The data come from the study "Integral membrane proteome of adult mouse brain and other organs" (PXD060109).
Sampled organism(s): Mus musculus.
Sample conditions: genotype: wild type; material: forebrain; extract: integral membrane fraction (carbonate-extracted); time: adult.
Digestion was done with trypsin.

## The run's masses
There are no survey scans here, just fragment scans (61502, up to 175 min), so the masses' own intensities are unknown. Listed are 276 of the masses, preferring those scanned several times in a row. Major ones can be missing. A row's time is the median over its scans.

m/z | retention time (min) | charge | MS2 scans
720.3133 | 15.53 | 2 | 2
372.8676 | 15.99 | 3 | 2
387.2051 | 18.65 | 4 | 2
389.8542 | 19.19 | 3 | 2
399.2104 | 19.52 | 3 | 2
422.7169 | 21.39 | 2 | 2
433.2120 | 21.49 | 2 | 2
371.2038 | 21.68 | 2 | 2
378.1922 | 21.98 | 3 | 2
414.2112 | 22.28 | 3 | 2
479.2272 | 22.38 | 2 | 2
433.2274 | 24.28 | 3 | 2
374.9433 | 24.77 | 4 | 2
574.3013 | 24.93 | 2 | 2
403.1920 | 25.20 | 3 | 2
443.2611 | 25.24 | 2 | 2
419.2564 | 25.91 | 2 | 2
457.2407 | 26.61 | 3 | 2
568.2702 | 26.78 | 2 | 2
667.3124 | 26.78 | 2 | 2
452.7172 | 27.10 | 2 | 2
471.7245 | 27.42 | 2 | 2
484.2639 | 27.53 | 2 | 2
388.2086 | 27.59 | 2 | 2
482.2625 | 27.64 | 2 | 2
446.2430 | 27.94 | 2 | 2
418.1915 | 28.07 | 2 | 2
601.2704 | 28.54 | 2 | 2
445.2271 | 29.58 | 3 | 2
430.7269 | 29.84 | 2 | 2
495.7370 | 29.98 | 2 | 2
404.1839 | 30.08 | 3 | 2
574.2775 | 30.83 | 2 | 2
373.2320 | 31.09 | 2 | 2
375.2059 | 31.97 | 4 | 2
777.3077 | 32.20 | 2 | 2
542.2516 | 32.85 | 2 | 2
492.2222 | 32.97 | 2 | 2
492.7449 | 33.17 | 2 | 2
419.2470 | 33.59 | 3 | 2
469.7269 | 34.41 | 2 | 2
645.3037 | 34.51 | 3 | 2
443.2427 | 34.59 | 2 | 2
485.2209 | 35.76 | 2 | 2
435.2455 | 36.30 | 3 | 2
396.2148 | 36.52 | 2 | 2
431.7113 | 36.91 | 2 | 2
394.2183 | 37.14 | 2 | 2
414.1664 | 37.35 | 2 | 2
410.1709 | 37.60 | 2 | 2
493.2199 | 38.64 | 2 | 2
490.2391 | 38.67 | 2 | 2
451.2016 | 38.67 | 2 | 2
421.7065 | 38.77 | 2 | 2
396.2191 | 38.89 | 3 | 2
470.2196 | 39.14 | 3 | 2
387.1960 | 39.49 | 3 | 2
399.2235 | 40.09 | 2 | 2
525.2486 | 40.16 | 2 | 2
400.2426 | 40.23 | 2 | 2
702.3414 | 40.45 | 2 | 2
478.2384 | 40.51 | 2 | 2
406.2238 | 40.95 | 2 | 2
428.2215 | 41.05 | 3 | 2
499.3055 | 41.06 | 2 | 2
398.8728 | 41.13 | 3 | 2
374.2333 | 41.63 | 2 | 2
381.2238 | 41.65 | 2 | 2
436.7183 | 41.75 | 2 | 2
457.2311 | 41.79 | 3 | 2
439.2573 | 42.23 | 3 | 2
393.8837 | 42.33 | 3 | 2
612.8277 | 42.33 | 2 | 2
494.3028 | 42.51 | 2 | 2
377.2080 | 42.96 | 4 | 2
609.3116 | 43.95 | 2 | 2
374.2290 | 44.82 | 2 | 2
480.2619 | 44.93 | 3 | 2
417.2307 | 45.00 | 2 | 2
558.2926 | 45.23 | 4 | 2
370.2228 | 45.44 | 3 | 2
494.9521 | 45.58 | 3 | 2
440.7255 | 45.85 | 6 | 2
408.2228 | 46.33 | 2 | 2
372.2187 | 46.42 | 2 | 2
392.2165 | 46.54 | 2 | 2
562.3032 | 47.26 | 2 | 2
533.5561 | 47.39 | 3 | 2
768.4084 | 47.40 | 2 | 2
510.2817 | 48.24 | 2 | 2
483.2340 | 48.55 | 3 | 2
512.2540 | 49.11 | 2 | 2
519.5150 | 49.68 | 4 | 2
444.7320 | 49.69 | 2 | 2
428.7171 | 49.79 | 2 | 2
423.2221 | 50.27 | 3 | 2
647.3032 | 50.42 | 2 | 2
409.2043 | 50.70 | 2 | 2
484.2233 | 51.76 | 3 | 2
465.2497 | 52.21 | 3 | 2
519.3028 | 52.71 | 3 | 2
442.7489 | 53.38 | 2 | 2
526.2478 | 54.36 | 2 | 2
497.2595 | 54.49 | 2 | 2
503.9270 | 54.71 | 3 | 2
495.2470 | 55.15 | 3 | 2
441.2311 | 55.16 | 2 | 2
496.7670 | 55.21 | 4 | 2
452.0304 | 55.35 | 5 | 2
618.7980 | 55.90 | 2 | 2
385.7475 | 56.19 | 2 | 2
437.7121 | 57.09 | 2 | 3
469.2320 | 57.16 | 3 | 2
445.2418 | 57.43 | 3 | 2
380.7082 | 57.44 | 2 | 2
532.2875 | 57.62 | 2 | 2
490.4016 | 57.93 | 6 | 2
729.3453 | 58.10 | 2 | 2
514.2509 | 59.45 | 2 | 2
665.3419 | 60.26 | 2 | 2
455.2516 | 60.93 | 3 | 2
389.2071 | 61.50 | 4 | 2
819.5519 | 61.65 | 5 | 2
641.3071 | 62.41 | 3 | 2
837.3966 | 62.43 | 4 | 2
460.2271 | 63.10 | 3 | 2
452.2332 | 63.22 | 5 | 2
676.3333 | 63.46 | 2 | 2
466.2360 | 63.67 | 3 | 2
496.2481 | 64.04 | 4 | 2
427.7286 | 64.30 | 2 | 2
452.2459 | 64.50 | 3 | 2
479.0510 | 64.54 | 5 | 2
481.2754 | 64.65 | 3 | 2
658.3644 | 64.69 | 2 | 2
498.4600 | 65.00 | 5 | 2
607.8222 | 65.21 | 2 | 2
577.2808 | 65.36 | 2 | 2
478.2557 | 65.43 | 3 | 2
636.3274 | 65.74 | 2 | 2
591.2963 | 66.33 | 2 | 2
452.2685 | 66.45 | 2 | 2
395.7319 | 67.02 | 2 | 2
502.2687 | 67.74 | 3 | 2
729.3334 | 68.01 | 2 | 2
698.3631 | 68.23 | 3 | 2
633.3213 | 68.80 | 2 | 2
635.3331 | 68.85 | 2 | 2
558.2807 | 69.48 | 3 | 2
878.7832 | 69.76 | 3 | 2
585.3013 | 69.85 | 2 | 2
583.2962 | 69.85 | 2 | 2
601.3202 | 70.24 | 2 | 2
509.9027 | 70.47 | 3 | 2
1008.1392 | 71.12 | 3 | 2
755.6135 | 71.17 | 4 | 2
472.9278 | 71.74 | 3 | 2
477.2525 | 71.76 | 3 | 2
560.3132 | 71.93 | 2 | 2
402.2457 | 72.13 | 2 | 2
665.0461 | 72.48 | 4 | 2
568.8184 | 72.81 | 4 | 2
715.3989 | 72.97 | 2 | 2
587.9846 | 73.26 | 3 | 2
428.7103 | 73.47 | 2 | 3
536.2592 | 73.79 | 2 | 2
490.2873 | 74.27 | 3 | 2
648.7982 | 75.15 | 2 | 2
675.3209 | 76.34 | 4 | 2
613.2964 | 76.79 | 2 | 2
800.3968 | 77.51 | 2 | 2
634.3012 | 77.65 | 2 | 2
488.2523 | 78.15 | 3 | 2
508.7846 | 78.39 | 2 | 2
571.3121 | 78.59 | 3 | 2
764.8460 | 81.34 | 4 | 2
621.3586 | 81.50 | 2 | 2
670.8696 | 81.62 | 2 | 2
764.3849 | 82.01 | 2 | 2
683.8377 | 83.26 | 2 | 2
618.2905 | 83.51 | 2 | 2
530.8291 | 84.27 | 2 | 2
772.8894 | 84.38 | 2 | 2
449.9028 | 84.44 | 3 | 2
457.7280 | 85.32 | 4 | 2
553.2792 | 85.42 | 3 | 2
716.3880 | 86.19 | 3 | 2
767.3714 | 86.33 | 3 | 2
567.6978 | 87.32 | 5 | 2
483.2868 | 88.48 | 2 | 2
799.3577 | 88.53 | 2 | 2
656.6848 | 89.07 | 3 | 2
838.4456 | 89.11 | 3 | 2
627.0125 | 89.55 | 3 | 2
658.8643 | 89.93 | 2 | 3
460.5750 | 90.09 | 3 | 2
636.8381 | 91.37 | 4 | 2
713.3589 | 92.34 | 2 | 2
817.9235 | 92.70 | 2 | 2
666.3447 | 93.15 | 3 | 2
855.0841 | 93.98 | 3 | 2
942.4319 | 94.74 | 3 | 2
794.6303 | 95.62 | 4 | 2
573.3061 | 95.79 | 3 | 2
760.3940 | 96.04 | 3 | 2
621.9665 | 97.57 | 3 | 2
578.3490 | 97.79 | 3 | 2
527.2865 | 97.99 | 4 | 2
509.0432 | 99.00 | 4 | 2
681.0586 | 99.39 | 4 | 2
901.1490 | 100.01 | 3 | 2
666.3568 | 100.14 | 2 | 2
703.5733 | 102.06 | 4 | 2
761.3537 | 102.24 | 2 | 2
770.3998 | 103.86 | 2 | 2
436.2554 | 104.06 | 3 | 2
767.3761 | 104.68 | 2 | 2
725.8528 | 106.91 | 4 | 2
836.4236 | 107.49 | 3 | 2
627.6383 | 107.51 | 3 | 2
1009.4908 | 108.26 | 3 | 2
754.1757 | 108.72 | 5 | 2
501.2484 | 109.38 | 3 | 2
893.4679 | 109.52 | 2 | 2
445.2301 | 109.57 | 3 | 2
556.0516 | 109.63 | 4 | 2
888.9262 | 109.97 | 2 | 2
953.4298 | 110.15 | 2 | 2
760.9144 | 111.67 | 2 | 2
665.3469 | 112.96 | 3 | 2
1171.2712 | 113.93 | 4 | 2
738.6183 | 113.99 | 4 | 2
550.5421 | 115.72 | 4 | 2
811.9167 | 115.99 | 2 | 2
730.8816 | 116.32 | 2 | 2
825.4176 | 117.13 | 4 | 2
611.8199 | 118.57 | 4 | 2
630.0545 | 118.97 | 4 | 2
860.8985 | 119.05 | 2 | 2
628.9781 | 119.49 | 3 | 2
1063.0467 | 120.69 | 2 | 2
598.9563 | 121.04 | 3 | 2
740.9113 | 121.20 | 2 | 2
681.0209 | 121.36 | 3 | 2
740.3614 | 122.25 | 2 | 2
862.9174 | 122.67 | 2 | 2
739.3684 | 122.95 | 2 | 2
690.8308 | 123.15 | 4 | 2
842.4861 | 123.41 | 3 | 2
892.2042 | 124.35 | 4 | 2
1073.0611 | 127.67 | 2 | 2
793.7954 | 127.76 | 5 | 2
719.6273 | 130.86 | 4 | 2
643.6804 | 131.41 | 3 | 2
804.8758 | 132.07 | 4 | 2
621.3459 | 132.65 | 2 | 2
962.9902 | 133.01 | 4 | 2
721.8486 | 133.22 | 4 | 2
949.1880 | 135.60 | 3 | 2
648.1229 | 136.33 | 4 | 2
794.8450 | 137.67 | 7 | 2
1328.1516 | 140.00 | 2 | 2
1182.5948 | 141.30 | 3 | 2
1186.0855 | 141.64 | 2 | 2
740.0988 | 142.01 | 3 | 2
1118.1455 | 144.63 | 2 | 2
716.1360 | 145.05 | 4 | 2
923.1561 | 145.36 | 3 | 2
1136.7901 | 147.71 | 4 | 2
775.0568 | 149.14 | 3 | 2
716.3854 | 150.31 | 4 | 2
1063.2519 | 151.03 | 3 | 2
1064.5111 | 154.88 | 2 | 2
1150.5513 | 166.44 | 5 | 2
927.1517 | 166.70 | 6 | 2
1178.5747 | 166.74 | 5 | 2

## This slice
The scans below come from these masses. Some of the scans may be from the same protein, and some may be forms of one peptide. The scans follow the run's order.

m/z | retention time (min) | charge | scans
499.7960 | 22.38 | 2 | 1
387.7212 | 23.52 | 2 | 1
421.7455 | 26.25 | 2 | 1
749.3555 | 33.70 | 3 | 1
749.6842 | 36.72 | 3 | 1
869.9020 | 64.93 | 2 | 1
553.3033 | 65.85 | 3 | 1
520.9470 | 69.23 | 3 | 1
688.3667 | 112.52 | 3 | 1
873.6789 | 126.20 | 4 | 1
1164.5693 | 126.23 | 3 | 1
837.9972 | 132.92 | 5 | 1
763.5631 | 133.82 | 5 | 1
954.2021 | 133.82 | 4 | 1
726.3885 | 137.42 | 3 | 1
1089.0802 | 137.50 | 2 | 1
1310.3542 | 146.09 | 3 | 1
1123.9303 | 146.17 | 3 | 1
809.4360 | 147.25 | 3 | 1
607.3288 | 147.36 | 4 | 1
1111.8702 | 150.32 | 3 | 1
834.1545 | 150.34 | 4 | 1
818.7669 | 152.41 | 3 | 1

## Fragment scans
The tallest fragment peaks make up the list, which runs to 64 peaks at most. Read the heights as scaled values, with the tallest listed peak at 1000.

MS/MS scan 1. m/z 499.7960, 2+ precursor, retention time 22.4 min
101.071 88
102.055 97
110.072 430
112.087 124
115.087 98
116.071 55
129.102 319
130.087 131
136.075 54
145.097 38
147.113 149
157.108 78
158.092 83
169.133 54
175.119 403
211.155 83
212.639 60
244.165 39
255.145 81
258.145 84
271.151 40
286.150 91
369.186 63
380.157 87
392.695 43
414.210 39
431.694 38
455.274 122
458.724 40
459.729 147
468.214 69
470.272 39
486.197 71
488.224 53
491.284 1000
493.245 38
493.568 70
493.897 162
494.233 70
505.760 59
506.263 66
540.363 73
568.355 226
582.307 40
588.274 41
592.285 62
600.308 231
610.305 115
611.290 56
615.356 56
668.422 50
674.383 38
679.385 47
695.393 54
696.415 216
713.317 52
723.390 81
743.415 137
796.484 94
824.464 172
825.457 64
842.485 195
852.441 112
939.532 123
Matches:
  RVQALQQR [0.99]
Peak identities:
precursor-NH3++: 491.284
y(1): 175.119
b(5): 568.355
b(6): 696.415
y(7): 842.485
b(7): 824.464
y(6): 743.415
imm R-NH3: 112.087
b(4): 455.274
a(7): 796.484
y(2)-NH3: 286.150
imm Q: 101.071
y(1)-NH3: 158.092
y(1)-H2O: 157.108
a(5): 540.363
y(7)-NH3: 825.457
y(5): 615.356
a(6): 668.422
b(6)-NH3: 679.385
y(3)-NH3: 414.210

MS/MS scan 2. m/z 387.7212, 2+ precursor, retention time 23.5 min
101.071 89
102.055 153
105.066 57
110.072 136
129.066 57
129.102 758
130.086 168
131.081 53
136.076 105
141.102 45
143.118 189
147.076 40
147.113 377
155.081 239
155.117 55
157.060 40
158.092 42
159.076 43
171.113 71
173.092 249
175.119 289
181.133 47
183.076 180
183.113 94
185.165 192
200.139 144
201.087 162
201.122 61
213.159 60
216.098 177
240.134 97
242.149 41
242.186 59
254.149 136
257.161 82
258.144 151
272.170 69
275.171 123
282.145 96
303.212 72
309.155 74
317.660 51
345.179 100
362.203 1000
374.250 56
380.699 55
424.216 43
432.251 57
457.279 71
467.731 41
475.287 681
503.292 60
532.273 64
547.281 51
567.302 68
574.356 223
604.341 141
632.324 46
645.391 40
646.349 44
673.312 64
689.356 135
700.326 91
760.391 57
Matches:
  EAVISQK [0.85]
  EAVLSQK [0.15]
I/L variants: identical fragment masses.
Peak identities (first sequence):
y(3): 362.203
y(1)-H2O: 129.102
y(4): 475.287
y(1): 147.113
a(2): 173.092
y(5): 574.356
int(VI-CO): 185.165
int(AV-CO): 143.118
b(2)-H2O: 183.076
int(SQ): 216.098
y(1)-NH3: 130.086
b(2): 201.087
a(1): 102.055
y(2)-NH3: 258.144
y(2): 275.171
y(3)-NH3: 345.179
b(3)-H2O: 282.145
int(IS-H2O): 183.113
imm Q: 101.071
y(2)-H2O: 257.161
int(AV): 171.113
y(4)-H2O: 457.279
int(IS): 201.122
int(VI): 213.159
y(6): 645.391

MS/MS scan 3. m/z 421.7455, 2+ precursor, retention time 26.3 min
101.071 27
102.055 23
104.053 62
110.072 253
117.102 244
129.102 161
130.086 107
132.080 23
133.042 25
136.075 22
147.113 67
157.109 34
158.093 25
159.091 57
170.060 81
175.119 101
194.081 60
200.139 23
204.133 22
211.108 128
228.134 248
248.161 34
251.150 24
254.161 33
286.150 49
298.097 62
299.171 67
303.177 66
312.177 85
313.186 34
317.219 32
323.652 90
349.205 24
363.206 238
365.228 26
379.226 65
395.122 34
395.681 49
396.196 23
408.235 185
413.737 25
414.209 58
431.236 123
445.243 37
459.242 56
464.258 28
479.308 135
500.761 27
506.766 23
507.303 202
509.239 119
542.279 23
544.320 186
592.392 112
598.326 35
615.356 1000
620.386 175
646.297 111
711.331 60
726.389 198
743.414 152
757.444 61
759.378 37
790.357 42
Relative to scan 1, the neutral mass is about 156.10 Da lighter. Shared peaks include that scan's y(1), y(5) and y(6). Moved by the same mass: scan 1's b(4) to 299.171 (b(3) here).
Matches:
  VQALQQR [0.99]
Peak identities:
y(5): 615.356
b(2): 228.134
y(6)-NH3: 726.389
y(4): 544.320
y(6): 743.414
b(2)-NH3: 211.108
y(3): 431.236
y(1): 175.119
b(3): 299.171
y(2): 303.177
y(3)-NH3: 414.209
y(2)-NH3: 286.150
y(5)-NH3: 598.326
int(QAL): 313.186
y(1)-H2O: 157.109
imm Q: 101.071
y(1)-NH3: 158.093
a(2): 200.139
Looks chimeric with: RPPGVLHC[Carbamidomethyl]TTK, 3+, precursor 422.56. Ions: y(1) 147.113, y(2) 248.161, b(2) 254.161, y(3) 349.205, b(4) 408.235, b(5) 507.303, y(4) 509.239, b(6) 620.386, y(5) 646.297, b(7) 757.444, y(6) 759.378

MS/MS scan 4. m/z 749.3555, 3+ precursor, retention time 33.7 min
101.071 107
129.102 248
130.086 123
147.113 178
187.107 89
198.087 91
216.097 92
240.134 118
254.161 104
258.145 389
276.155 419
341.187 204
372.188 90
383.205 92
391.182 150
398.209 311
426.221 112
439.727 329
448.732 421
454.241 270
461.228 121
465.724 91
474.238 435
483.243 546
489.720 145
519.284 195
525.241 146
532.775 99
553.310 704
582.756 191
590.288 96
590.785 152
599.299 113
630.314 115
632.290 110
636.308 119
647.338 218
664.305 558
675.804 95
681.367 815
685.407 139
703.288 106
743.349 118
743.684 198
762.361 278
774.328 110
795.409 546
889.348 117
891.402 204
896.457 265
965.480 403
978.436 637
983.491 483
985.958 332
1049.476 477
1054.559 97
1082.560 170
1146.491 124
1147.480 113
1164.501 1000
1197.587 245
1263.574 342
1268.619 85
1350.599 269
Matches:
  RPEAVQNTSVDASEDQKDEK [0.99]
Peak identities:
y(10): 1164.501
b(6): 681.367
b(5): 553.310
y(8): 978.436
b(7): 795.409
b(9)-H2O++: 483.243
b(9): 983.491
y(9): 1049.476
b(8)++: 448.732
y(2): 276.155
b(9)-H2O: 965.480
y(2)-H2O: 258.145
y(11): 1263.574
b(18)++: 985.958
b(8)-H2O++: 439.727
b(7)++: 398.209
y(6): 762.361
b(4): 454.241
y(12): 1350.599
b(8): 896.457
y(1)-H2O: 129.102
b(11): 1197.587
y(5): 647.338
b(6)++: 341.187
y(7): 891.402
precursor-NH3+++: 743.684
y(10)++: 582.756
y(1): 147.113
b(10): 1082.560
b(11)-NH3++: 590.785
y(3): 391.182
y(9)++: 525.241
y(8)++: 489.720
y(10)-H2O: 1146.491
y(1)-NH3: 130.086
precursor-H2O+++: 743.349
y(5)-NH3: 630.314
b(11)++: 599.299
y(10)-NH3: 1147.480
y(11)++: 632.290
imm Q: 101.071
b(2): 254.161
b(10)-H2O++: 532.775
a(10): 1054.559
b(11)-H2O++: 590.288
y(12)++: 675.804
b(3): 383.205
int(NT): 216.097
int(NT-H2O): 198.087
int(DQK): 372.188
int(SV): 187.107
b(12): 1268.619

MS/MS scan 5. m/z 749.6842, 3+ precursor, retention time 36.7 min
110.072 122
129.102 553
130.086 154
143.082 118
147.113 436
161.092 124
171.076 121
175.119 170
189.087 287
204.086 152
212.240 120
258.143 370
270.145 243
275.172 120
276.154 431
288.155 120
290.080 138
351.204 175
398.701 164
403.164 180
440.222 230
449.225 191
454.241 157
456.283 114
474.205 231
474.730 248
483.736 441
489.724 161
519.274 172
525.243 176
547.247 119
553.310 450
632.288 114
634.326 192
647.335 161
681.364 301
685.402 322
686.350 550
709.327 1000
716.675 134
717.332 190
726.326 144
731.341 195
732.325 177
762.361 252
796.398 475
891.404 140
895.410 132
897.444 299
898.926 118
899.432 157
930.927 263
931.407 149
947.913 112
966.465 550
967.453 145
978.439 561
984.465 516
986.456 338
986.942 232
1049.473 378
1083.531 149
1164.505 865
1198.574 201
Compared with scan 4, the neutral mass is about 0.99 Da heavier. Shared peaks include that scan's y(6), y(7), y(8), y(8)++, y(9), y(9)++, y(10) and y(11)++. Moved by the same mass, divided by the ion's charge: scan 4's b(7) to 796.398, b(7)++ to 398.701, b(8) to 897.444, b(8)++ to 449.225, b(9) to 984.465.
Matches:
  RPEAVQN[Deamidated]TSVDASEDQKDEK [0.98]
Peak identities:
y(10): 1164.505
y(8): 978.439
y(1)-H2O: 129.102
b(9)-H2O: 966.465
b(9): 984.465
b(7): 796.398
b(5): 553.310
b(9)-H2O++: 483.736
y(1): 147.113
y(2): 276.154
y(9): 1049.473
y(2)-H2O: 258.143
b(18)++: 986.456
b(6): 681.364
b(8): 897.444
int(TS): 189.087
y(6): 762.361
int(TSV-H2O): 270.145
b(8)-H2O++: 440.222
b(11): 1198.574
b(8)++: 449.225
y(13)-H2O++: 717.332
y(9)++: 525.243
y(4): 519.274
b(7)++: 398.701
y(5): 647.335
y(8)++: 489.724
b(4): 454.241
y(1)-NH3: 130.086
b(10): 1083.531
b(9)-NH3: 967.453
y(13)++: 726.326
y(7): 891.404
int(TS-CO): 161.092
int(TS-H2O): 171.076
int(TSV): 288.155
y(11)++: 632.288

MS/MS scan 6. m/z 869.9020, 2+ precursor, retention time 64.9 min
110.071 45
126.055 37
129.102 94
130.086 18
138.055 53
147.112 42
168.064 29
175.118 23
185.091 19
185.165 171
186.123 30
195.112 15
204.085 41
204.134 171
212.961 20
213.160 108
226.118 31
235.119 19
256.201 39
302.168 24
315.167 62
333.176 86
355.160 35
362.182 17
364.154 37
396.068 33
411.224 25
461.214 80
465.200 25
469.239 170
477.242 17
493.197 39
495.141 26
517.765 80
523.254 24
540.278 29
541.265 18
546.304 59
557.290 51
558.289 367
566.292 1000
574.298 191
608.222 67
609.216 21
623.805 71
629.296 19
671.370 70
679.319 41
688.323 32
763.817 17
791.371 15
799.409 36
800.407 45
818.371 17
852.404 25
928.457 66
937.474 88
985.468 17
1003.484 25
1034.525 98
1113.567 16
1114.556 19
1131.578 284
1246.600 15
Matches:
  LVC[Trioxidation]EDPPHELPQEGK [0.90]
Peak identities:
y(10)++: 566.292
y(5): 558.289
y(10): 1131.578
int(PPHEL): 574.298
y(2): 204.134
a(2): 185.165
y(8)++: 469.239
b(2): 213.160
y(9): 1034.525
y(1)-H2O: 129.102
y(8): 937.474
y(3): 333.176
int(PPHE): 461.214
y(9)++: 517.765
y(11)++: 623.805
y(6): 671.370
b(5): 608.222
y(3)-H2O: 315.167
y(10)-H2O++: 557.290
y(7): 800.407
imm H: 110.071
y(1): 147.112
y(12)-H2O++: 679.319
b(4): 493.197
b(3): 364.154
int(PQE): 355.160
int(C[Trioxidation]ED): 396.068
y(12)++: 688.323
int(PQ): 226.118
y(2)-H2O: 186.123
y(5)-H2O: 540.278
int(VC[Trioxidation]ED): 495.141
a(4): 465.200
int(PH): 235.119
y(10)-NH3: 1114.556
y(1)-NH3: 130.086
y(5)-NH3: 541.265
int(PHEL): 477.242
y(13)++: 763.817
y(10)-H2O: 1113.567
int(PP): 195.112
y(11): 1246.600

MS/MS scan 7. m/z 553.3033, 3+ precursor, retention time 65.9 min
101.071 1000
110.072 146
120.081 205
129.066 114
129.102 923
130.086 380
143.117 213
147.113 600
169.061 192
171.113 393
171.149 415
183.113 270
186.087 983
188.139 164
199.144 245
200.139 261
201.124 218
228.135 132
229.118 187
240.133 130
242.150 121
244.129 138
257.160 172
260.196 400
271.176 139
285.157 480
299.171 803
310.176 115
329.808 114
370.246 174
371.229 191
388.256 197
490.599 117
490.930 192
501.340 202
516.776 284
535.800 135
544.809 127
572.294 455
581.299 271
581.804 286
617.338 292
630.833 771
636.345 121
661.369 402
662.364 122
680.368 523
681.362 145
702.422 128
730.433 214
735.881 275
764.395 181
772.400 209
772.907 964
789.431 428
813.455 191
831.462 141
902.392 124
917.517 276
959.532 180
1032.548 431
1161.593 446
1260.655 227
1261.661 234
Matches:
  LGQVVEDKQC[Carbamidomethyl]IQLK [0.99]
Peak identities:
imm Q: 101.071
int(GQ): 186.087
y(13)++: 772.907
y(1)-H2O: 129.102
b(3): 299.171
y(10)++: 630.833
y(1): 147.113
y(11)++: 680.368
int(GQV): 285.157
y(9)-H2O++: 572.294
y(9): 1161.593
y(8): 1032.548
y(6): 789.431
int(VV-CO): 171.149
y(5): 661.369
y(2): 260.196
b(2): 171.113
y(1)-NH3: 130.086
y(9)++ M+1: 581.804
y(8)++: 516.776
y(7): 917.517
y(12)-NH3++: 735.881
y(9)++: 581.299
int(QV-CO): 200.139
int(VV): 199.144
y(10) M+1: 1261.661
y(10): 1260.655
int(VE-CO): 201.124
a(2): 143.117
y(6)-NH3: 772.400
y(4): 501.340
y(3): 388.256
y(3)-NH3: 371.229
int(VE): 229.118
y(13)-NH3++: 764.395
y(3)-H2O: 370.246
int(KQ): 257.160
a(3): 271.176
int(DK): 244.129
int(QV): 228.135
int(IQ): 242.150

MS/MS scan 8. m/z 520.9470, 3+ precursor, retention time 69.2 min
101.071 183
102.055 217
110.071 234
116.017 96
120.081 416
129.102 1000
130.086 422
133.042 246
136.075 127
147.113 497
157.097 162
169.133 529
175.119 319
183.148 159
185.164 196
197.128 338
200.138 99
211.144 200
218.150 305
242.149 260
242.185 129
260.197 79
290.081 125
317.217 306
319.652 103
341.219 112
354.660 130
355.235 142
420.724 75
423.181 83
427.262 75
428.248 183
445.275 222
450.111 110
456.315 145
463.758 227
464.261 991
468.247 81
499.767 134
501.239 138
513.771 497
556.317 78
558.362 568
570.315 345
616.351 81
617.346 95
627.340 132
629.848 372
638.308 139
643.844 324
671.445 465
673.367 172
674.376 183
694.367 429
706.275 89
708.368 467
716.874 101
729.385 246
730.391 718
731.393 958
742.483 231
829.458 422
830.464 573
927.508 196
Matches:
  LKC[Carbamidomethyl]EC[Carbamidomethyl]QALLQVAK [0.99]
Peak identities:
y(1)-H2O: 129.102
y(5): 558.362
y(1): 147.113
y(6): 671.445
y(1)-NH3: 130.086
y(3): 317.217
y(2): 218.150
imm C(cam): 133.042
y(7): 742.483
y(4): 445.275
imm E: 102.055
y(4)-NH3: 428.248
imm Q: 101.071
b(2): 242.185
y(2)-H2O: 200.138
y(8)-NH3++: 427.262

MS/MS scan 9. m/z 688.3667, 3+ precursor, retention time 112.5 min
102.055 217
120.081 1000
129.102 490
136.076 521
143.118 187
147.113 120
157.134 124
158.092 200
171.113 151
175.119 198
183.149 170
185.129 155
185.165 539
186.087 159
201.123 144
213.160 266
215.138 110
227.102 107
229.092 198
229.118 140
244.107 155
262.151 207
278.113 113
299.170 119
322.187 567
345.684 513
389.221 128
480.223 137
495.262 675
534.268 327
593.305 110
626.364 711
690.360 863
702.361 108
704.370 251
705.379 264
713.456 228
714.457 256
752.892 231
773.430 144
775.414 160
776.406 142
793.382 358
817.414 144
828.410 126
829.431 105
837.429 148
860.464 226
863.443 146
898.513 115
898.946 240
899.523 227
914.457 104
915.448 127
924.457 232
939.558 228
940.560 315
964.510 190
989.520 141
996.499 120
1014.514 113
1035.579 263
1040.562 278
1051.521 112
Matches:
  VIGDKVLGEEVSFPLTM[Oxidation]GR [0.90]
Peak identities:
imm F: 120.081
y(6): 690.360
y(6)-CH4SO: 626.364
a(2): 185.165
y(6)++: 345.684
b(10): 1040.562
b(2): 213.160
y(8): 924.457
y(8)-CH4SO: 860.464
imm E: 102.055
y(1)-NH3: 158.092
y(1): 175.119
y(7): 837.429
y(7)-CH4SO: 773.430
y(4): 480.223
y(5): 593.305
Looks chimeric with: KVIC[Carbamidomethyl]LVGAGISTSAGIPDFR, 3+, precursor 687.71. Ions: y(2) 322.187, y(4) 534.268, y(6) 704.370, y(7) 775.414, b(9) 898.513

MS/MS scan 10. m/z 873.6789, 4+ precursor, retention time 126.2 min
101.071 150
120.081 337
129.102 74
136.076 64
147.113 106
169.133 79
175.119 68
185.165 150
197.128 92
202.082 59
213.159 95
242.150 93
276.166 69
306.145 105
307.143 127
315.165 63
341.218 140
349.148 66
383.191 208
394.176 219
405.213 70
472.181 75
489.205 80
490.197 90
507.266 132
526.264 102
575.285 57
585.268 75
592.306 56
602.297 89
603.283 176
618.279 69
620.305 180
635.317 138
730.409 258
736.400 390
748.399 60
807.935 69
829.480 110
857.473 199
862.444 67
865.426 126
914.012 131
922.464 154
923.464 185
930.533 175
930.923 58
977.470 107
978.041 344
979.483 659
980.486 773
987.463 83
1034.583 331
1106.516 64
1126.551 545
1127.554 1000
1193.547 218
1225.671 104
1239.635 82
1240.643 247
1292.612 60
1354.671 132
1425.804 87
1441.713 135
Matches:
  VLQYLQQETQATHC[Carbamidomethyl]C[Carbamidomethyl]LLLVSEDNLQLSC[Carbamidomethyl]K [0.99]
Peak identities:
y(3): 394.176
y(10): 1193.547
imm Q: 101.071
a(2): 185.165
b(3): 341.218
y(5): 635.317
y(2): 307.143
y(8): 977.470
y(1): 147.113
b(2): 213.159
b(16)++: 987.463
y(1)-H2O: 129.102
y(7): 862.444
imm Y: 136.076
y(9): 1106.516
y(6): 748.399
y(11): 1292.612
b(15)++: 930.923
Looks chimeric with: SAFSNLFGGEPLSYTR, 2+, precursor 873.43. Ions: y(1) 175.119, y(2) 276.166, b(3) 306.145, y(4) 526.264, b(6) 620.305, y(6) 736.400, y(8) 922.464, y(9) 979.483, y(10) 1126.551, y(11) 1239.635

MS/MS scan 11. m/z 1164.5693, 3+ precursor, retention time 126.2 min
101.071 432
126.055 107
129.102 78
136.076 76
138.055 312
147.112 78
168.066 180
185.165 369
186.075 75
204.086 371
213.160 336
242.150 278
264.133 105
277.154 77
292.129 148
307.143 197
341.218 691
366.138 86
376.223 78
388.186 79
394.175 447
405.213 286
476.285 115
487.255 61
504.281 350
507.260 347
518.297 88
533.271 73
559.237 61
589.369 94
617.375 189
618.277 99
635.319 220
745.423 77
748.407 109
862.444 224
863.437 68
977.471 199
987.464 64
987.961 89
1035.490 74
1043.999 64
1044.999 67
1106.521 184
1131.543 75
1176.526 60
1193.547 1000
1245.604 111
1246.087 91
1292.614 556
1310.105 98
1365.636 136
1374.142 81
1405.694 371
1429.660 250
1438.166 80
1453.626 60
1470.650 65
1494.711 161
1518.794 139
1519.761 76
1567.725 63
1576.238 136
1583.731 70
Same neutral mass as scan 10, in a different charge state and at about the same time. The peaks in common include scan 10's y(3), y(5), y(6), y(7), y(8), y(9), y(10) and y(11).
Matches:
  VLQYLQQETQATHC[Carbamidomethyl]C[Carbamidomethyl]LLLVSEDNLQLSC[Carbamidomethyl]K [0.99]
Peak identities:
y(10): 1193.547
b(3): 341.218
y(11): 1292.614
y(3): 394.175
imm Q: 101.071
y(12): 1405.694
a(2): 185.165
b(4): 504.281
y(4): 507.260
b(2): 213.160
int(LQY): 405.213
int(LQ): 242.150
y(24)-NH3++: 1429.660
y(7): 862.444
y(5): 635.319
y(8): 977.471
y(2): 307.143
y(9): 1106.521
y(25)++: 1494.711
int(QY): 292.129
y(13): 1518.794
y(23)-NH3++: 1365.636
y(26)++: 1576.238
a(4): 476.285
y(21)++: 1245.604
y(6): 748.407
int(QY-CO): 264.133
y(22)++: 1310.105
b(16)++ M+1: 987.961
int(LQYL): 518.297
y(23)++: 1374.142
y(24)++: 1438.166
y(1): 147.112
y(1)-H2O: 129.102
int(YL): 277.154
b(6): 745.423
imm Y: 136.076
y(28)+++: 1131.543
b(17)-NH3++: 1035.490
int(QYLQ): 533.271
y(17)++: 1044.999
b(16)++: 987.464
b(17)++: 1043.999
y(26)-NH3++: 1567.725
b(4)-NH3: 487.255
y(10)-NH3: 1176.526

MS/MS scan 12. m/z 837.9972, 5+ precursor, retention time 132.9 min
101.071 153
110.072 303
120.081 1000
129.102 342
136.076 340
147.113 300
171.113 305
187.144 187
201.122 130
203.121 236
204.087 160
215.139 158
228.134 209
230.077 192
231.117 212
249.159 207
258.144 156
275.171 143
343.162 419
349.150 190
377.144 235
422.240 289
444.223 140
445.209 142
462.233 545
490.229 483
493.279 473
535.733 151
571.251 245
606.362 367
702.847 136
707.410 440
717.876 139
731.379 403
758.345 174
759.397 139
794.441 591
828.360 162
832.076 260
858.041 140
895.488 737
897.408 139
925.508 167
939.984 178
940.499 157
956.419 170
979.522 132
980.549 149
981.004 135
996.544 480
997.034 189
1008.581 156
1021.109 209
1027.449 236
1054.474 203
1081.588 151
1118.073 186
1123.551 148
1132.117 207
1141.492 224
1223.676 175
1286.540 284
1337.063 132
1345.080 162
Matches:
  LGGDFPTSSFTDEDEHVIQHC[Carbamidomethyl]FHYTGTVLTSTLAFQK [0.90]
Peak identities:
imm F: 120.081
y(8): 895.488
y(7): 794.441
a(5): 462.233
b(5): 490.229
y(4): 493.279
y(6): 707.410
b(4): 343.162
y(5): 606.362
y(1)-H2O: 129.102
imm Y: 136.076
b(2): 171.113
imm H: 110.072
y(1): 147.113
y(3): 422.240
int(GGDF): 377.144
b(3): 228.134
int(GGD): 230.077
int(LT-CO): 187.144
int(LT): 215.139
y(2)-NH3: 258.144
y(9): 1008.581
imm Q: 101.071
y(2): 275.171
int(TV): 201.122

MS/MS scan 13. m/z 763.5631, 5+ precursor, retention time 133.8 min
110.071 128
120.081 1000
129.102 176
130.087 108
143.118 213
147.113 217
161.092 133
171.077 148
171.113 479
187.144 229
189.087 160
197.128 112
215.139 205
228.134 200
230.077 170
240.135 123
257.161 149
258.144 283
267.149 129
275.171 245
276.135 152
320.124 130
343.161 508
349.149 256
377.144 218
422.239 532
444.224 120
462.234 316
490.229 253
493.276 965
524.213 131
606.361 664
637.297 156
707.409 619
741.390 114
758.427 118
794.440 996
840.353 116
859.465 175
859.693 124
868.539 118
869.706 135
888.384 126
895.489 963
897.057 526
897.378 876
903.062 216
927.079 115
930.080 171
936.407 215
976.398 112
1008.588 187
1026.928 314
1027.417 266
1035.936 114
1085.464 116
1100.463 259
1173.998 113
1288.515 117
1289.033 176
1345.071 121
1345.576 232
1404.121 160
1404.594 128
Matches:
  LGGDFFTDEDEHVIQHC[Carbamidomethyl]FHYTGTVLTSTLAFQK [0.90]
Peak identities:
imm F: 120.081
y(7): 794.440
y(4): 493.276
y(8): 895.489
y(5): 606.361
y(6): 707.409
y(3): 422.239
b(4): 343.161
b(2): 171.113
a(5): 462.234
y(2)-NH3: 258.144
b(5): 490.229
y(2): 275.171
b(23)-NH3++: 1345.576
int(LT-CO): 187.144
int(GGDF): 377.144
y(1): 147.113
b(23)+++: 903.062
a(2): 143.118
int(LT): 215.139
b(3): 228.134
y(1)-H2O: 129.102
int(GGD): 230.077
int(TS): 189.087
b(6): 637.297
int(FQ): 276.135
y(2)-H2O: 257.161
int(TS-H2O): 171.077
int(TS-CO): 161.092
int(GDF): 320.124
imm H: 110.071
b(23)-H2O++: 1345.071
int(LT-H2O): 197.128
y(1)-NH3: 130.087

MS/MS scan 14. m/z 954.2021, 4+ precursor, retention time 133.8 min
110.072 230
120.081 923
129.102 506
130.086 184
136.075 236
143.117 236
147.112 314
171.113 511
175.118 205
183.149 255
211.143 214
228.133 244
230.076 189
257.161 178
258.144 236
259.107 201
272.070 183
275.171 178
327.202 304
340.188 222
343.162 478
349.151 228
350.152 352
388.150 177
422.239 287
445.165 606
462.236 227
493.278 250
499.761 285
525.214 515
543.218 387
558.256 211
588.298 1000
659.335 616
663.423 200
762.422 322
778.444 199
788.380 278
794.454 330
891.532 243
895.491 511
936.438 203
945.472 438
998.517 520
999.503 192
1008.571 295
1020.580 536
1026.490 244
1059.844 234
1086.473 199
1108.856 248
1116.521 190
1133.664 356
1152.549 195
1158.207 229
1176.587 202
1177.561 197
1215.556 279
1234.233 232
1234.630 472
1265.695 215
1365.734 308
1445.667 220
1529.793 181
The same neutral mass as scan 13, at another charge and at about the same time. The peaks in common include scan 13's b(3), b(4), y(1), y(2), y(3), y(4), y(7) and y(8).
Matches:
  LGGDFFTDEDEHVIQHC[Carbamidomethyl]FHYTGTVLTSTLAFQK [0.99]
Peak identities:
imm F: 120.081
int(HC[Carbamidomethyl]F): 445.165
y(8): 895.491
b(2): 171.113
y(1)-H2O: 129.102
b(4): 343.162
y(7): 794.454
y(1): 147.112
y(9): 1008.571
y(3): 422.239
y(4): 493.278
y(28)+++: 1108.856
b(3): 228.133
y(2)-NH3: 258.144
imm Y: 136.075
a(2): 143.117
y(27)+++: 1059.844
y(32)+++: 1234.233
imm H: 110.072
y(12): 1265.695
y(20)++: 1176.587
int(GGD): 230.076
y(1)-NH3: 130.086
y(14): 1529.793
y(2)-H2O: 257.161
y(2): 275.171

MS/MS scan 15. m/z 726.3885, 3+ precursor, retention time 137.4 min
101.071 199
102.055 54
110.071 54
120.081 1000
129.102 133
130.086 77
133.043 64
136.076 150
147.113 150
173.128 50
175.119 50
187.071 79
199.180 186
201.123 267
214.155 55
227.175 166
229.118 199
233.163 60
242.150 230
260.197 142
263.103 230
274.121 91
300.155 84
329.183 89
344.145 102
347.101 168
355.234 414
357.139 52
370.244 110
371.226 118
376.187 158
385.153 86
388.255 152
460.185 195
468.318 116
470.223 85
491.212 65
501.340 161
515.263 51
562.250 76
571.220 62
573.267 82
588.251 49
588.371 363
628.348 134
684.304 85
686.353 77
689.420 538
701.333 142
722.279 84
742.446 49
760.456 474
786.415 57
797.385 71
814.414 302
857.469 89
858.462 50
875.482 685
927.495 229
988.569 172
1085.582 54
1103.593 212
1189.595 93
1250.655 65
Matches:
  ILQLC[Carbamidomethyl]GELFDLDATSLQLK [0.99]
Peak identities:
imm F: 120.081
y(8): 875.482
y(6): 689.420
y(7): 760.456
b(3): 355.234
y(5): 588.371
b(7): 814.414
int(SL): 201.123
int(LQ): 242.150
int(FD): 263.103
b(8): 927.495
y(10): 1103.593
int(DL): 229.118
imm Q: 101.071
int(LC[Carbamidomethyl]GE): 460.185
a(2): 199.180
y(9): 988.569
int(C[Carbamidomethyl]GE): 347.101
b(2): 227.175
y(4): 501.340
int(LFD): 376.187
y(3): 388.255
y(1): 147.113
y(2): 260.197
b(5): 628.348
y(1)-H2O: 129.102
y(3)-NH3: 371.226
b(4): 468.318
y(3)-H2O: 370.244
int(DLD): 344.145
b(10): 1189.595
int(LC[Carbamidomethyl]): 274.121
int(SLQ): 329.183
y(8)-H2O: 857.469
int(GEL): 300.155
int(GE): 187.071
y(1)-NH3: 130.086
b(7)-NH3: 797.385
y(11): 1250.655
int(FDLD): 491.212
imm C(cam): 133.043
a(7): 786.415
int(LQ-CO): 214.155
imm E: 102.055
y(10)-H2O: 1085.582
int(LQLC[Carbamidomethyl]): 515.263
y(8)-NH3: 858.462
int(SL-CO): 173.128
y(7)-H2O: 742.446

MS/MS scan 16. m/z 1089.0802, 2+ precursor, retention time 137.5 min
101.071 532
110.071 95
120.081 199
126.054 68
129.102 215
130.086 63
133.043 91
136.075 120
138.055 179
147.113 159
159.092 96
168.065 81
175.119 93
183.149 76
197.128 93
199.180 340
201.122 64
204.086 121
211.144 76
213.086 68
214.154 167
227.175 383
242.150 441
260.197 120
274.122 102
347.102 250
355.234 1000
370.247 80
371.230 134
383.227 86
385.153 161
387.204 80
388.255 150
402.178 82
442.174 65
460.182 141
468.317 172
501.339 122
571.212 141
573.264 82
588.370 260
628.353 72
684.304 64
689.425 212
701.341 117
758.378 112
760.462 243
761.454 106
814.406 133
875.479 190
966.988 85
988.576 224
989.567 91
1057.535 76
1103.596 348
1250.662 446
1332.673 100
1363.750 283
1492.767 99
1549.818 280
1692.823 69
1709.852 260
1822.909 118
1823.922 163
Same neutral mass as scan 15, at another charge and at about the same time. Recurring here: scan 15's y(4), y(5), y(6), y(7), y(8), y(9), y(10) and y(11).
Matches:
  ILQLC[Carbamidomethyl]GELFDLDATSLQLK [0.99]
Peak identities:
b(3): 355.234
imm Q: 101.071
y(11): 1250.662
int(LQ): 242.150
b(2): 227.175
y(10): 1103.596
a(2): 199.180
y(12): 1363.750
y(14): 1549.818
y(5): 588.370
y(15): 1709.852
int(C[Carbamidomethyl]GE): 347.102
y(7): 760.462
y(9): 988.576
y(1)-H2O: 129.102
y(6): 689.425
imm F: 120.081
y(8): 875.479
b(4): 468.317
int(LQ-CO): 214.154
y(16) M+1: 1823.922
y(1): 147.113
y(3): 388.255
int(LC[Carbamidomethyl]GE): 460.182
y(3)-NH3: 371.230
b(7): 814.406
y(4): 501.339
y(2): 260.197
y(16): 1822.909
int(LC[Carbamidomethyl]): 274.122
y(13): 1492.767
imm C(cam): 133.043
y(17)-H2O++: 966.988
int(QLC[Carbamidomethyl]): 402.178
y(3)-H2O: 370.247
b(9)-NH3: 1057.535
b(5): 628.353
y(15)-NH3: 1692.823
int(SL): 201.122
y(1)-NH3: 130.086

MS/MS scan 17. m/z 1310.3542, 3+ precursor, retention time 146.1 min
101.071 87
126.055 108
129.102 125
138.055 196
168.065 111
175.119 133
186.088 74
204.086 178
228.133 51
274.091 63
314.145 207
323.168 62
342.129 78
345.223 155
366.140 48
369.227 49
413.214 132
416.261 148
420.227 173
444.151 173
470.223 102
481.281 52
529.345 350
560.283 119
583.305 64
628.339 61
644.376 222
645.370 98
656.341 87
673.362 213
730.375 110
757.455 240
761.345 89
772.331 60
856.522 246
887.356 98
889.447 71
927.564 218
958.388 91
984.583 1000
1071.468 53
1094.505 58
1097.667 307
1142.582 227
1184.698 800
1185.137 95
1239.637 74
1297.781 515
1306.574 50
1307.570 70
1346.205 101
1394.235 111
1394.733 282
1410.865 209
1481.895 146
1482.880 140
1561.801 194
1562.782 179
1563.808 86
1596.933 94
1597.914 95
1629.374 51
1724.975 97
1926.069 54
Matches:
  GQQVFLKPDEPPPQPC[Carbamidomethyl]ADSLQDALLSLGAVIDIAGLR [0.99]
Peak identities:
y(10): 984.583
y(12): 1184.698
y(13): 1297.781
y(5): 529.345
y(11): 1097.667
y(27)++ M+1: 1394.733
y(8): 856.522
y(7): 757.455
b(10): 1142.582
y(6): 644.376
y(9): 927.564
b(6): 673.362
y(14): 1410.865
b(3): 314.145
b(14): 1561.801
int(PC[Carbamidomethyl]AD): 444.151
int(PPPQ): 420.227
y(3): 345.223
y(4): 416.261
y(15): 1481.895
y(1): 175.119
b(4): 413.214
b(5): 560.283
y(27)++: 1394.235
int(KPDE): 470.223
a(6): 645.370
y(17): 1724.975
y(16): 1596.933
imm Q: 101.071
b(6)-NH3: 656.341
int(PDE): 342.129
b(11): 1239.637
b(2): 186.088
int(PPQ): 323.168
int(QV): 228.133

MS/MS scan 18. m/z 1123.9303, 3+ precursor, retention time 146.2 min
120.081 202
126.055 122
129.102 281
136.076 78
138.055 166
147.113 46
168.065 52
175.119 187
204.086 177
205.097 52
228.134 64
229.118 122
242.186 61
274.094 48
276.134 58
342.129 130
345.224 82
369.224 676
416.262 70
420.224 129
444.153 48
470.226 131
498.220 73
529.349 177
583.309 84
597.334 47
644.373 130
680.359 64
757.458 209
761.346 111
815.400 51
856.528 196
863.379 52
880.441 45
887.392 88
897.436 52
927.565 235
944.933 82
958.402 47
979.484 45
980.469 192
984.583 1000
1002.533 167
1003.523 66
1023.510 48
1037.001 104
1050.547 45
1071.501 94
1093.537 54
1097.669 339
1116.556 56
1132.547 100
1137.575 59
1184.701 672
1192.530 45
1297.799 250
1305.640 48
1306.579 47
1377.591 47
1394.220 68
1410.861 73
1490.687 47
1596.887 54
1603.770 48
Against scan 17, the neutral mass is about 559.27 Da lighter. Shared peaks include scan 17's y(7), y(8), y(9), y(10), y(11), y(12), y(13) and y(14). Shifted by that mass: scan 17's b(10) to 583.309 (b(5) here), b(11) to 680.359 (b(6) here), b(14) to 1002.533 (b(9) here).
Matches:
  LKPDEPPPQPC[Carbamidomethyl]ADSLQDALLSLGAVIDIAGLR [0.99]
Peak identities:
y(10): 984.583
y(12): 1184.701
y(11): 1097.669
y(13): 1297.799
y(9): 927.565
y(7): 757.458
y(8): 856.528
b(18)++: 980.469
y(1): 175.119
y(5): 529.349
b(9): 1002.533
int(KPDE): 470.226
int(PDE): 342.129
y(6): 644.373
int(PPPQ): 420.224
int(ID): 229.118
b(19)++: 1037.001
b(5): 583.309
y(3): 345.224
b(17)++: 944.933
y(14): 1410.861
y(4): 416.262
int(GAV): 228.134
b(6): 680.359
b(2): 242.186
b(20)++: 1093.537
int(PC[Carbamidomethyl]AD): 444.153

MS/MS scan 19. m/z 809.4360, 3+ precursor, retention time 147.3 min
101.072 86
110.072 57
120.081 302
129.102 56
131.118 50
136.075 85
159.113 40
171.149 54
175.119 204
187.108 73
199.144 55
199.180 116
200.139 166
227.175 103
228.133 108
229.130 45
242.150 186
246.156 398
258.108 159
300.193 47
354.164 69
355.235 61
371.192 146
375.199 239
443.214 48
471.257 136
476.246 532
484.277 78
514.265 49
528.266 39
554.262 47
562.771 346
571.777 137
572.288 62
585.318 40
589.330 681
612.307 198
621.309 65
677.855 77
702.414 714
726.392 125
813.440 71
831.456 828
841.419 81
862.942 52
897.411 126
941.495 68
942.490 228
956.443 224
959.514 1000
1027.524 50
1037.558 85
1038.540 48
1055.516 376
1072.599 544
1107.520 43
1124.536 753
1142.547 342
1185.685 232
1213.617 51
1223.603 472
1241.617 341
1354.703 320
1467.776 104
Matches:
  NLFTHLDDVSVLLQEIITEAR [0.99]
Peak identities:
y(8): 959.514
y(7): 831.456
b(10)-H2O: 1124.536
y(6): 702.414
y(5): 589.330
y(9): 1072.599
b(4): 476.246
b(11)-H2O: 1223.603
y(2): 246.156
b(9): 1055.516
b(10)-H2O++: 562.771
b(10): 1142.547
b(11): 1241.617
b(12): 1354.703
imm F: 120.081
b(3): 375.199
y(10): 1185.685
y(8)-NH3: 942.490
b(8): 956.443
y(1): 175.119
b(11)-H2O++: 612.307
int(LQ): 242.150
a(2): 200.139
int(QE): 258.108
int(LQE): 371.192
b(10)++: 571.777
y(8)-H2O++: 471.257
b(6): 726.392
int(LL-CO): 199.180
b(2): 228.133
b(13): 1467.776
int(LL): 227.175
imm Q: 101.072
b(7): 841.419
int(LLQE): 484.277
b(12)++: 677.855
int(VS): 187.108
y(7)-H2O: 813.440
y(8)-H2O: 941.495
b(11)++: 621.309
int(LLQ): 355.235
imm H: 110.072
b(15)++: 862.942
a(11): 1213.617
a(9): 1027.524
int(LDDV): 443.214
int(SVL): 300.193
y(2)-NH3: 229.130
int(VS-CO): 159.113
b(9)++: 528.266

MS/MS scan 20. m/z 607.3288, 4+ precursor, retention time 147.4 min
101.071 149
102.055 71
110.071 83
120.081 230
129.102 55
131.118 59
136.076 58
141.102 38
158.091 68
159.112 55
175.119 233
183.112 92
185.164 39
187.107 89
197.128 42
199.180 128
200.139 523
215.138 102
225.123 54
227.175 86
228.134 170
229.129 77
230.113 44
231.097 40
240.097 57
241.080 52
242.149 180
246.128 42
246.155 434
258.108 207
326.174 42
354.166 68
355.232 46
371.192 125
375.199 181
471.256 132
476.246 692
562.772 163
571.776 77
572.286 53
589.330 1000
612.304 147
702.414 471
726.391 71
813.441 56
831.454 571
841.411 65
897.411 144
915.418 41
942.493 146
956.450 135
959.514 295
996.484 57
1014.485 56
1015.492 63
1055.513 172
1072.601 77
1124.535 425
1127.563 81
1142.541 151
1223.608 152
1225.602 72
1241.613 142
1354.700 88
Same neutral mass as scan 19, at another charge and at about the same time. The peaks in common include scan 19's b(12), y(1), y(2), y(5), y(6), y(7), y(8) and y(9).
Matches:
  NLFTHLDDVSVLLQEIITEAR [0.99]
Peak identities:
y(5): 589.330
b(4): 476.246
y(7): 831.454
a(2): 200.139
y(6): 702.414
y(2): 246.155
b(10)-H2O: 1124.535
y(8): 959.514
y(1): 175.119
imm F: 120.081
int(QE): 258.108
b(3): 375.199
int(LQ): 242.149
b(9): 1055.513
b(2): 228.134
b(10)-H2O++: 562.772
b(11)-H2O: 1223.608
b(10): 1142.541
imm Q: 101.071
b(11)-H2O++: 612.304
y(8)-NH3: 942.493
b(11): 1241.613
b(8): 956.450
y(8)-H2O++: 471.256
int(LL-CO): 199.180
int(LQE): 371.192
int(IT): 215.138
int(VS): 187.107
b(12): 1354.700
int(LL): 227.175
imm H: 110.071
b(10)++: 571.776
y(2)-NH3: 229.129
y(9): 1072.601
imm E: 102.055
b(6): 726.391
y(1)-NH3: 158.091
b(7): 841.411
int(QE-H2O): 240.097
y(7)-H2O: 813.441
int(VS-CO): 159.112
int(LLQ): 355.232
y(4)-NH3++: 230.113
int(IT-H2O): 197.128
int(TE): 231.097

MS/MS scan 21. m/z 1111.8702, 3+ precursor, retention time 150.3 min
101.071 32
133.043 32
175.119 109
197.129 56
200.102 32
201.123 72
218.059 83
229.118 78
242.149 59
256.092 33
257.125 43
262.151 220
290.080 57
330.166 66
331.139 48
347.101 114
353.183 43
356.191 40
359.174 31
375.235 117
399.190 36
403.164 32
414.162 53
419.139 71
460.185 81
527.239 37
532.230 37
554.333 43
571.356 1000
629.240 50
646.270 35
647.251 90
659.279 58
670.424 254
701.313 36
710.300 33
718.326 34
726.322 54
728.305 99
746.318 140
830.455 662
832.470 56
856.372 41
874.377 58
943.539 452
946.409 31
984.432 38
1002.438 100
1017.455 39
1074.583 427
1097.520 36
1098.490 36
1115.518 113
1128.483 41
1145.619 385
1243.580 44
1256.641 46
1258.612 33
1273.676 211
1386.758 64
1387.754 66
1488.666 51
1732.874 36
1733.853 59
Matches:
  DLTSDDVQQLQNMLGC[Carbamidomethyl]ELQAMLC[Carbamidomethyl]VPVISR [0.99]
Peak identities:
y(5): 571.356
y(7): 830.455
y(8): 943.539
y(9): 1074.583
y(10): 1145.619
y(6): 670.424
y(2): 262.151
y(11): 1273.676
b(7): 746.318
y(3): 375.235
int(GC[Carbamidomethyl]E): 347.101
b(10): 1115.518
y(1): 175.119
b(9): 1002.438
b(7)-H2O: 728.305
b(6): 647.251
int(GC[Carbamidomethyl]): 218.059
int(LGC[Carbamidomethyl]E): 460.185
b(2): 229.118
a(2): 201.123
int(TSDD): 419.139
b(3): 330.166
y(12) M+1: 1387.754
y(12): 1386.758
int(QL): 242.149
b(8): 874.377
int(C[Carbamidomethyl]E): 290.080
int(VP): 197.129
b(13): 1488.666
b(6)-H2O: 629.240
y(11)-NH3: 1256.641
b(11): 1243.580
int(QQ): 257.125
y(5)-NH3: 554.333
b(8)-H2O: 856.372
int(VQQ): 356.191
b(9)-H2O: 984.432
b(5): 532.230
b(10)-NH3: 1098.490
b(10)-H2O: 1097.520
b(4)-H2O: 399.190
a(7): 718.326
imm Q: 101.071
imm C(cam): 133.043
int(QA): 200.102
int(C[Carbamidomethyl]EL): 403.164
int(NML): 359.174

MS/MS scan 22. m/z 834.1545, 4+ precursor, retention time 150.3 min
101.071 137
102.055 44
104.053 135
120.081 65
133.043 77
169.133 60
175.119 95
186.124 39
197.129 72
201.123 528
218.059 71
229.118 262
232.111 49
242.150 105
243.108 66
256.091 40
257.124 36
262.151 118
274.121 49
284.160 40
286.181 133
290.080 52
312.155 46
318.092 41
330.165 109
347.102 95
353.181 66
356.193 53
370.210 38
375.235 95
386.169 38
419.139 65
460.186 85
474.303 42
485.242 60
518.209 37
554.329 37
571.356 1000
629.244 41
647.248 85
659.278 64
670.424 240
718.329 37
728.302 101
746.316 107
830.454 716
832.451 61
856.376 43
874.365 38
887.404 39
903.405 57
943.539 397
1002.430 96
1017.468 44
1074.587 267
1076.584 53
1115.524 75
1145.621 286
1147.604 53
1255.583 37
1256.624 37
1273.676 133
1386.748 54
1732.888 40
Same neutral mass as scan 21, in a different charge state and at about the same time. Shared peaks include scan 21's y(5), y(6), y(7), y(8), y(9), y(10), y(11) and y(12).
Matches:
  DLTSDDVQQLQNMLGC[Carbamidomethyl]ELQAMLC[Carbamidomethyl]VPVISR [0.99]
Peak identities:
y(5): 571.356
y(7): 830.454
a(2): 201.123
y(8): 943.539
y(10): 1145.621
y(9): 1074.587
b(2): 229.118
y(6): 670.424
imm Q: 101.071
imm M: 104.053
y(11): 1273.676
y(5)++: 286.181
y(2): 262.151
b(3): 330.165
b(7): 746.316
int(QL): 242.150
b(7)-H2O: 728.302
b(9): 1002.430
int(GC[Carbamidomethyl]E): 347.102
y(1): 175.119
y(3): 375.235
int(LGC[Carbamidomethyl]E): 460.186
b(6): 647.248
imm C(cam): 133.043
b(10): 1115.524
int(VP): 197.129
int(GC[Carbamidomethyl]): 218.059
int(QN): 243.108
int(TSDD): 419.139
int(VP-CO): 169.133
y(12): 1386.748
int(VQQ): 356.193
int(C[Carbamidomethyl]E): 290.080
int(LC[Carbamidomethyl]): 274.121
b(3)-H2O: 312.155
imm E: 102.055
b(8)-H2O: 856.376
y(4): 474.303
int(SDD): 318.092
b(6)-H2O: 629.244
int(QQL): 370.210
a(7): 718.329
y(5)-NH3: 554.329
int(QQ): 257.124

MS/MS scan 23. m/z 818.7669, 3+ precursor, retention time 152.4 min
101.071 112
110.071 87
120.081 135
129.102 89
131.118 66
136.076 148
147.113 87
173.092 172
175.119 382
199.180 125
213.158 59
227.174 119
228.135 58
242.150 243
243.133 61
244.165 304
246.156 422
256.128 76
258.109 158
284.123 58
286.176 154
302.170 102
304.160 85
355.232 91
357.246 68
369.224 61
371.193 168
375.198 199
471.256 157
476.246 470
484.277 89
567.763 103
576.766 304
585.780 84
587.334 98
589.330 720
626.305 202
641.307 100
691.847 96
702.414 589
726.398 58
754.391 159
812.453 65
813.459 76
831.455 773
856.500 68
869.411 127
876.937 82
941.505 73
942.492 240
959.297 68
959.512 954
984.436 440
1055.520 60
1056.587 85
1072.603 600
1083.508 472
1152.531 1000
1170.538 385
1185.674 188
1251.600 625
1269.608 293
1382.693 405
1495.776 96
Relative to scan 19, the neutral mass is about 27.99 Da heavier. Recurring here: scan 19's y(1), y(2), y(5), y(6), y(7), y(8), y(9) and y(10). Shifted by that mass: that scan's b(6) to 754.391, b(7) to 869.411, b(8) to 984.436, b(9) to 1083.508, b(10) to 1170.538.
Matches:
  NLFT[Formyl]HLDDVSVLLQEIITEAR [0.65]
  [Formyl]-NLFTHLDDVSVLLQEIITEAR [0.15]
The fragments leave the site open.
Peak identities (first sequence):
b(10)-H2O: 1152.531
y(8): 959.512
y(7): 831.455
y(5): 589.330
b(11)-H2O: 1251.600
y(9): 1072.603
y(6): 702.414
b(9): 1083.508
y(4): 476.246
b(8): 984.436
y(2): 246.156
b(12): 1382.693
b(10): 1170.538
y(1): 175.119
b(10)-H2O++: 576.766
b(11): 1269.608
int(LQ): 242.150
y(8)-NH3: 942.492
b(11)-H2O++: 626.305
b(3): 375.198
y(10): 1185.674
int(LQE): 371.193
b(6): 754.391
int(QE): 258.109
y(8)-H2O++: 471.256
int(VSV): 286.176
imm F: 120.081
b(7): 869.411
int(LL-CO): 199.180
int(LL): 227.174
imm Q: 101.071
b(5): 641.307
b(13): 1495.776
b(12)++: 691.847
int(LLQ): 355.232
int(LLQE): 484.277
imm H: 110.071
b(10)++: 585.780
b(15)++: 876.937
y(8)-H2O: 941.505
int(EI): 243.133
a(9): 1055.520
int(VL): 213.158
b(2): 228.135

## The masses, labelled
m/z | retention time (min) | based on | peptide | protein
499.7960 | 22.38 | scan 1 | RVQALQQR | Pde2a
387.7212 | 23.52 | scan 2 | EAVISQK | Pde2a (or a close relative)
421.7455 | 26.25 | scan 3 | VQALQQR | Pde2a
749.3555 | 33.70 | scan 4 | RPEAVQNTSVDASEDQKDEK | Pde2a
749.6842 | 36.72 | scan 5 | RPEAVQN[Deamidated]TSVDASEDQKDEK | Pde2a
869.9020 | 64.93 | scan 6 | LVC[Trioxidation]EDPPHELPQEGK | Pde2a
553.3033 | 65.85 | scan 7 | LGQVVEDKQC[Carbamidomethyl]IQLK | Pde2a
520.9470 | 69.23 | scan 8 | LKC[Carbamidomethyl]EC[Carbamidomethyl]QALLQVAK | Pde2a
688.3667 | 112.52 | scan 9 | VIGDKVLGEEVSFPLTM[Oxidation]GR | Pde2a
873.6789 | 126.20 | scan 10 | VLQYLQQETQATHC[Carbamidomethyl]C[Carbamidomethyl]LLLVSEDNLQLSC[Carbamidomethyl]K | Pde2a
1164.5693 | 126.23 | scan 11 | VLQYLQQETQATHC[Carbamidomethyl]C[Carbamidomethyl]LLLVSEDNLQLSC[Carbamidomethyl]K | Pde2a
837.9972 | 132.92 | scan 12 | LGGDFPTSSFTDEDEHVIQHC[Carbamidomethyl]FHYTGTVLTSTLAFQK | Pde2a
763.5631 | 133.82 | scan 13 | LGGDFFTDEDEHVIQHC[Carbamidomethyl]FHYTGTVLTSTLAFQK | a variant or close relative of Pde2a
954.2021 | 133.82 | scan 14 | LGGDFFTDEDEHVIQHC[Carbamidomethyl]FHYTGTVLTSTLAFQK | a variant or close relative of Pde2a
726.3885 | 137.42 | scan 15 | ILQLC[Carbamidomethyl]GELFDLDATSLQLK | Pde2a
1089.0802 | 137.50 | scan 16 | ILQLC[Carbamidomethyl]GELFDLDATSLQLK | Pde2a
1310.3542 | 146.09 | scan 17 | GQQVFLKPDEPPPQPC[Carbamidomethyl]ADSLQDALLSLGAVIDIAGLR | Pde2a
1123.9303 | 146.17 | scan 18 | LKPDEPPPQPC[Carbamidomethyl]ADSLQDALLSLGAVIDIAGLR | Pde2a
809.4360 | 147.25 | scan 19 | NLFTHLDDVSVLLQEIITEAR | Pde2a
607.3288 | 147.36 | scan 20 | NLFTHLDDVSVLLQEIITEAR | Pde2a
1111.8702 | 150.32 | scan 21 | DLTSDDVQQLQNMLGC[Carbamidomethyl]ELQAMLC[Carbamidomethyl]VPVISR | Pde2a
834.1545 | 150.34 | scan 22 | DLTSDDVQQLQNMLGC[Carbamidomethyl]ELQAMLC[Carbamidomethyl]VPVISR | Pde2a
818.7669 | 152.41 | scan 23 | NLFT[Formyl]HLDDVSVLLQEIITEAR (site uncertain) | Pde2a

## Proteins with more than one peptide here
- Scans 1, 2, 3, 4, 5, 6, 7, 8, 9, 10, 11, 12, 13, 14, 15, 16, 17, 18, 19, 20, 21, 22 and 23: 16 peptides of cGMP-dependent 3',5'-cyclic phosphodiesterase (Pde2a, Q922S4) or of its close relatives.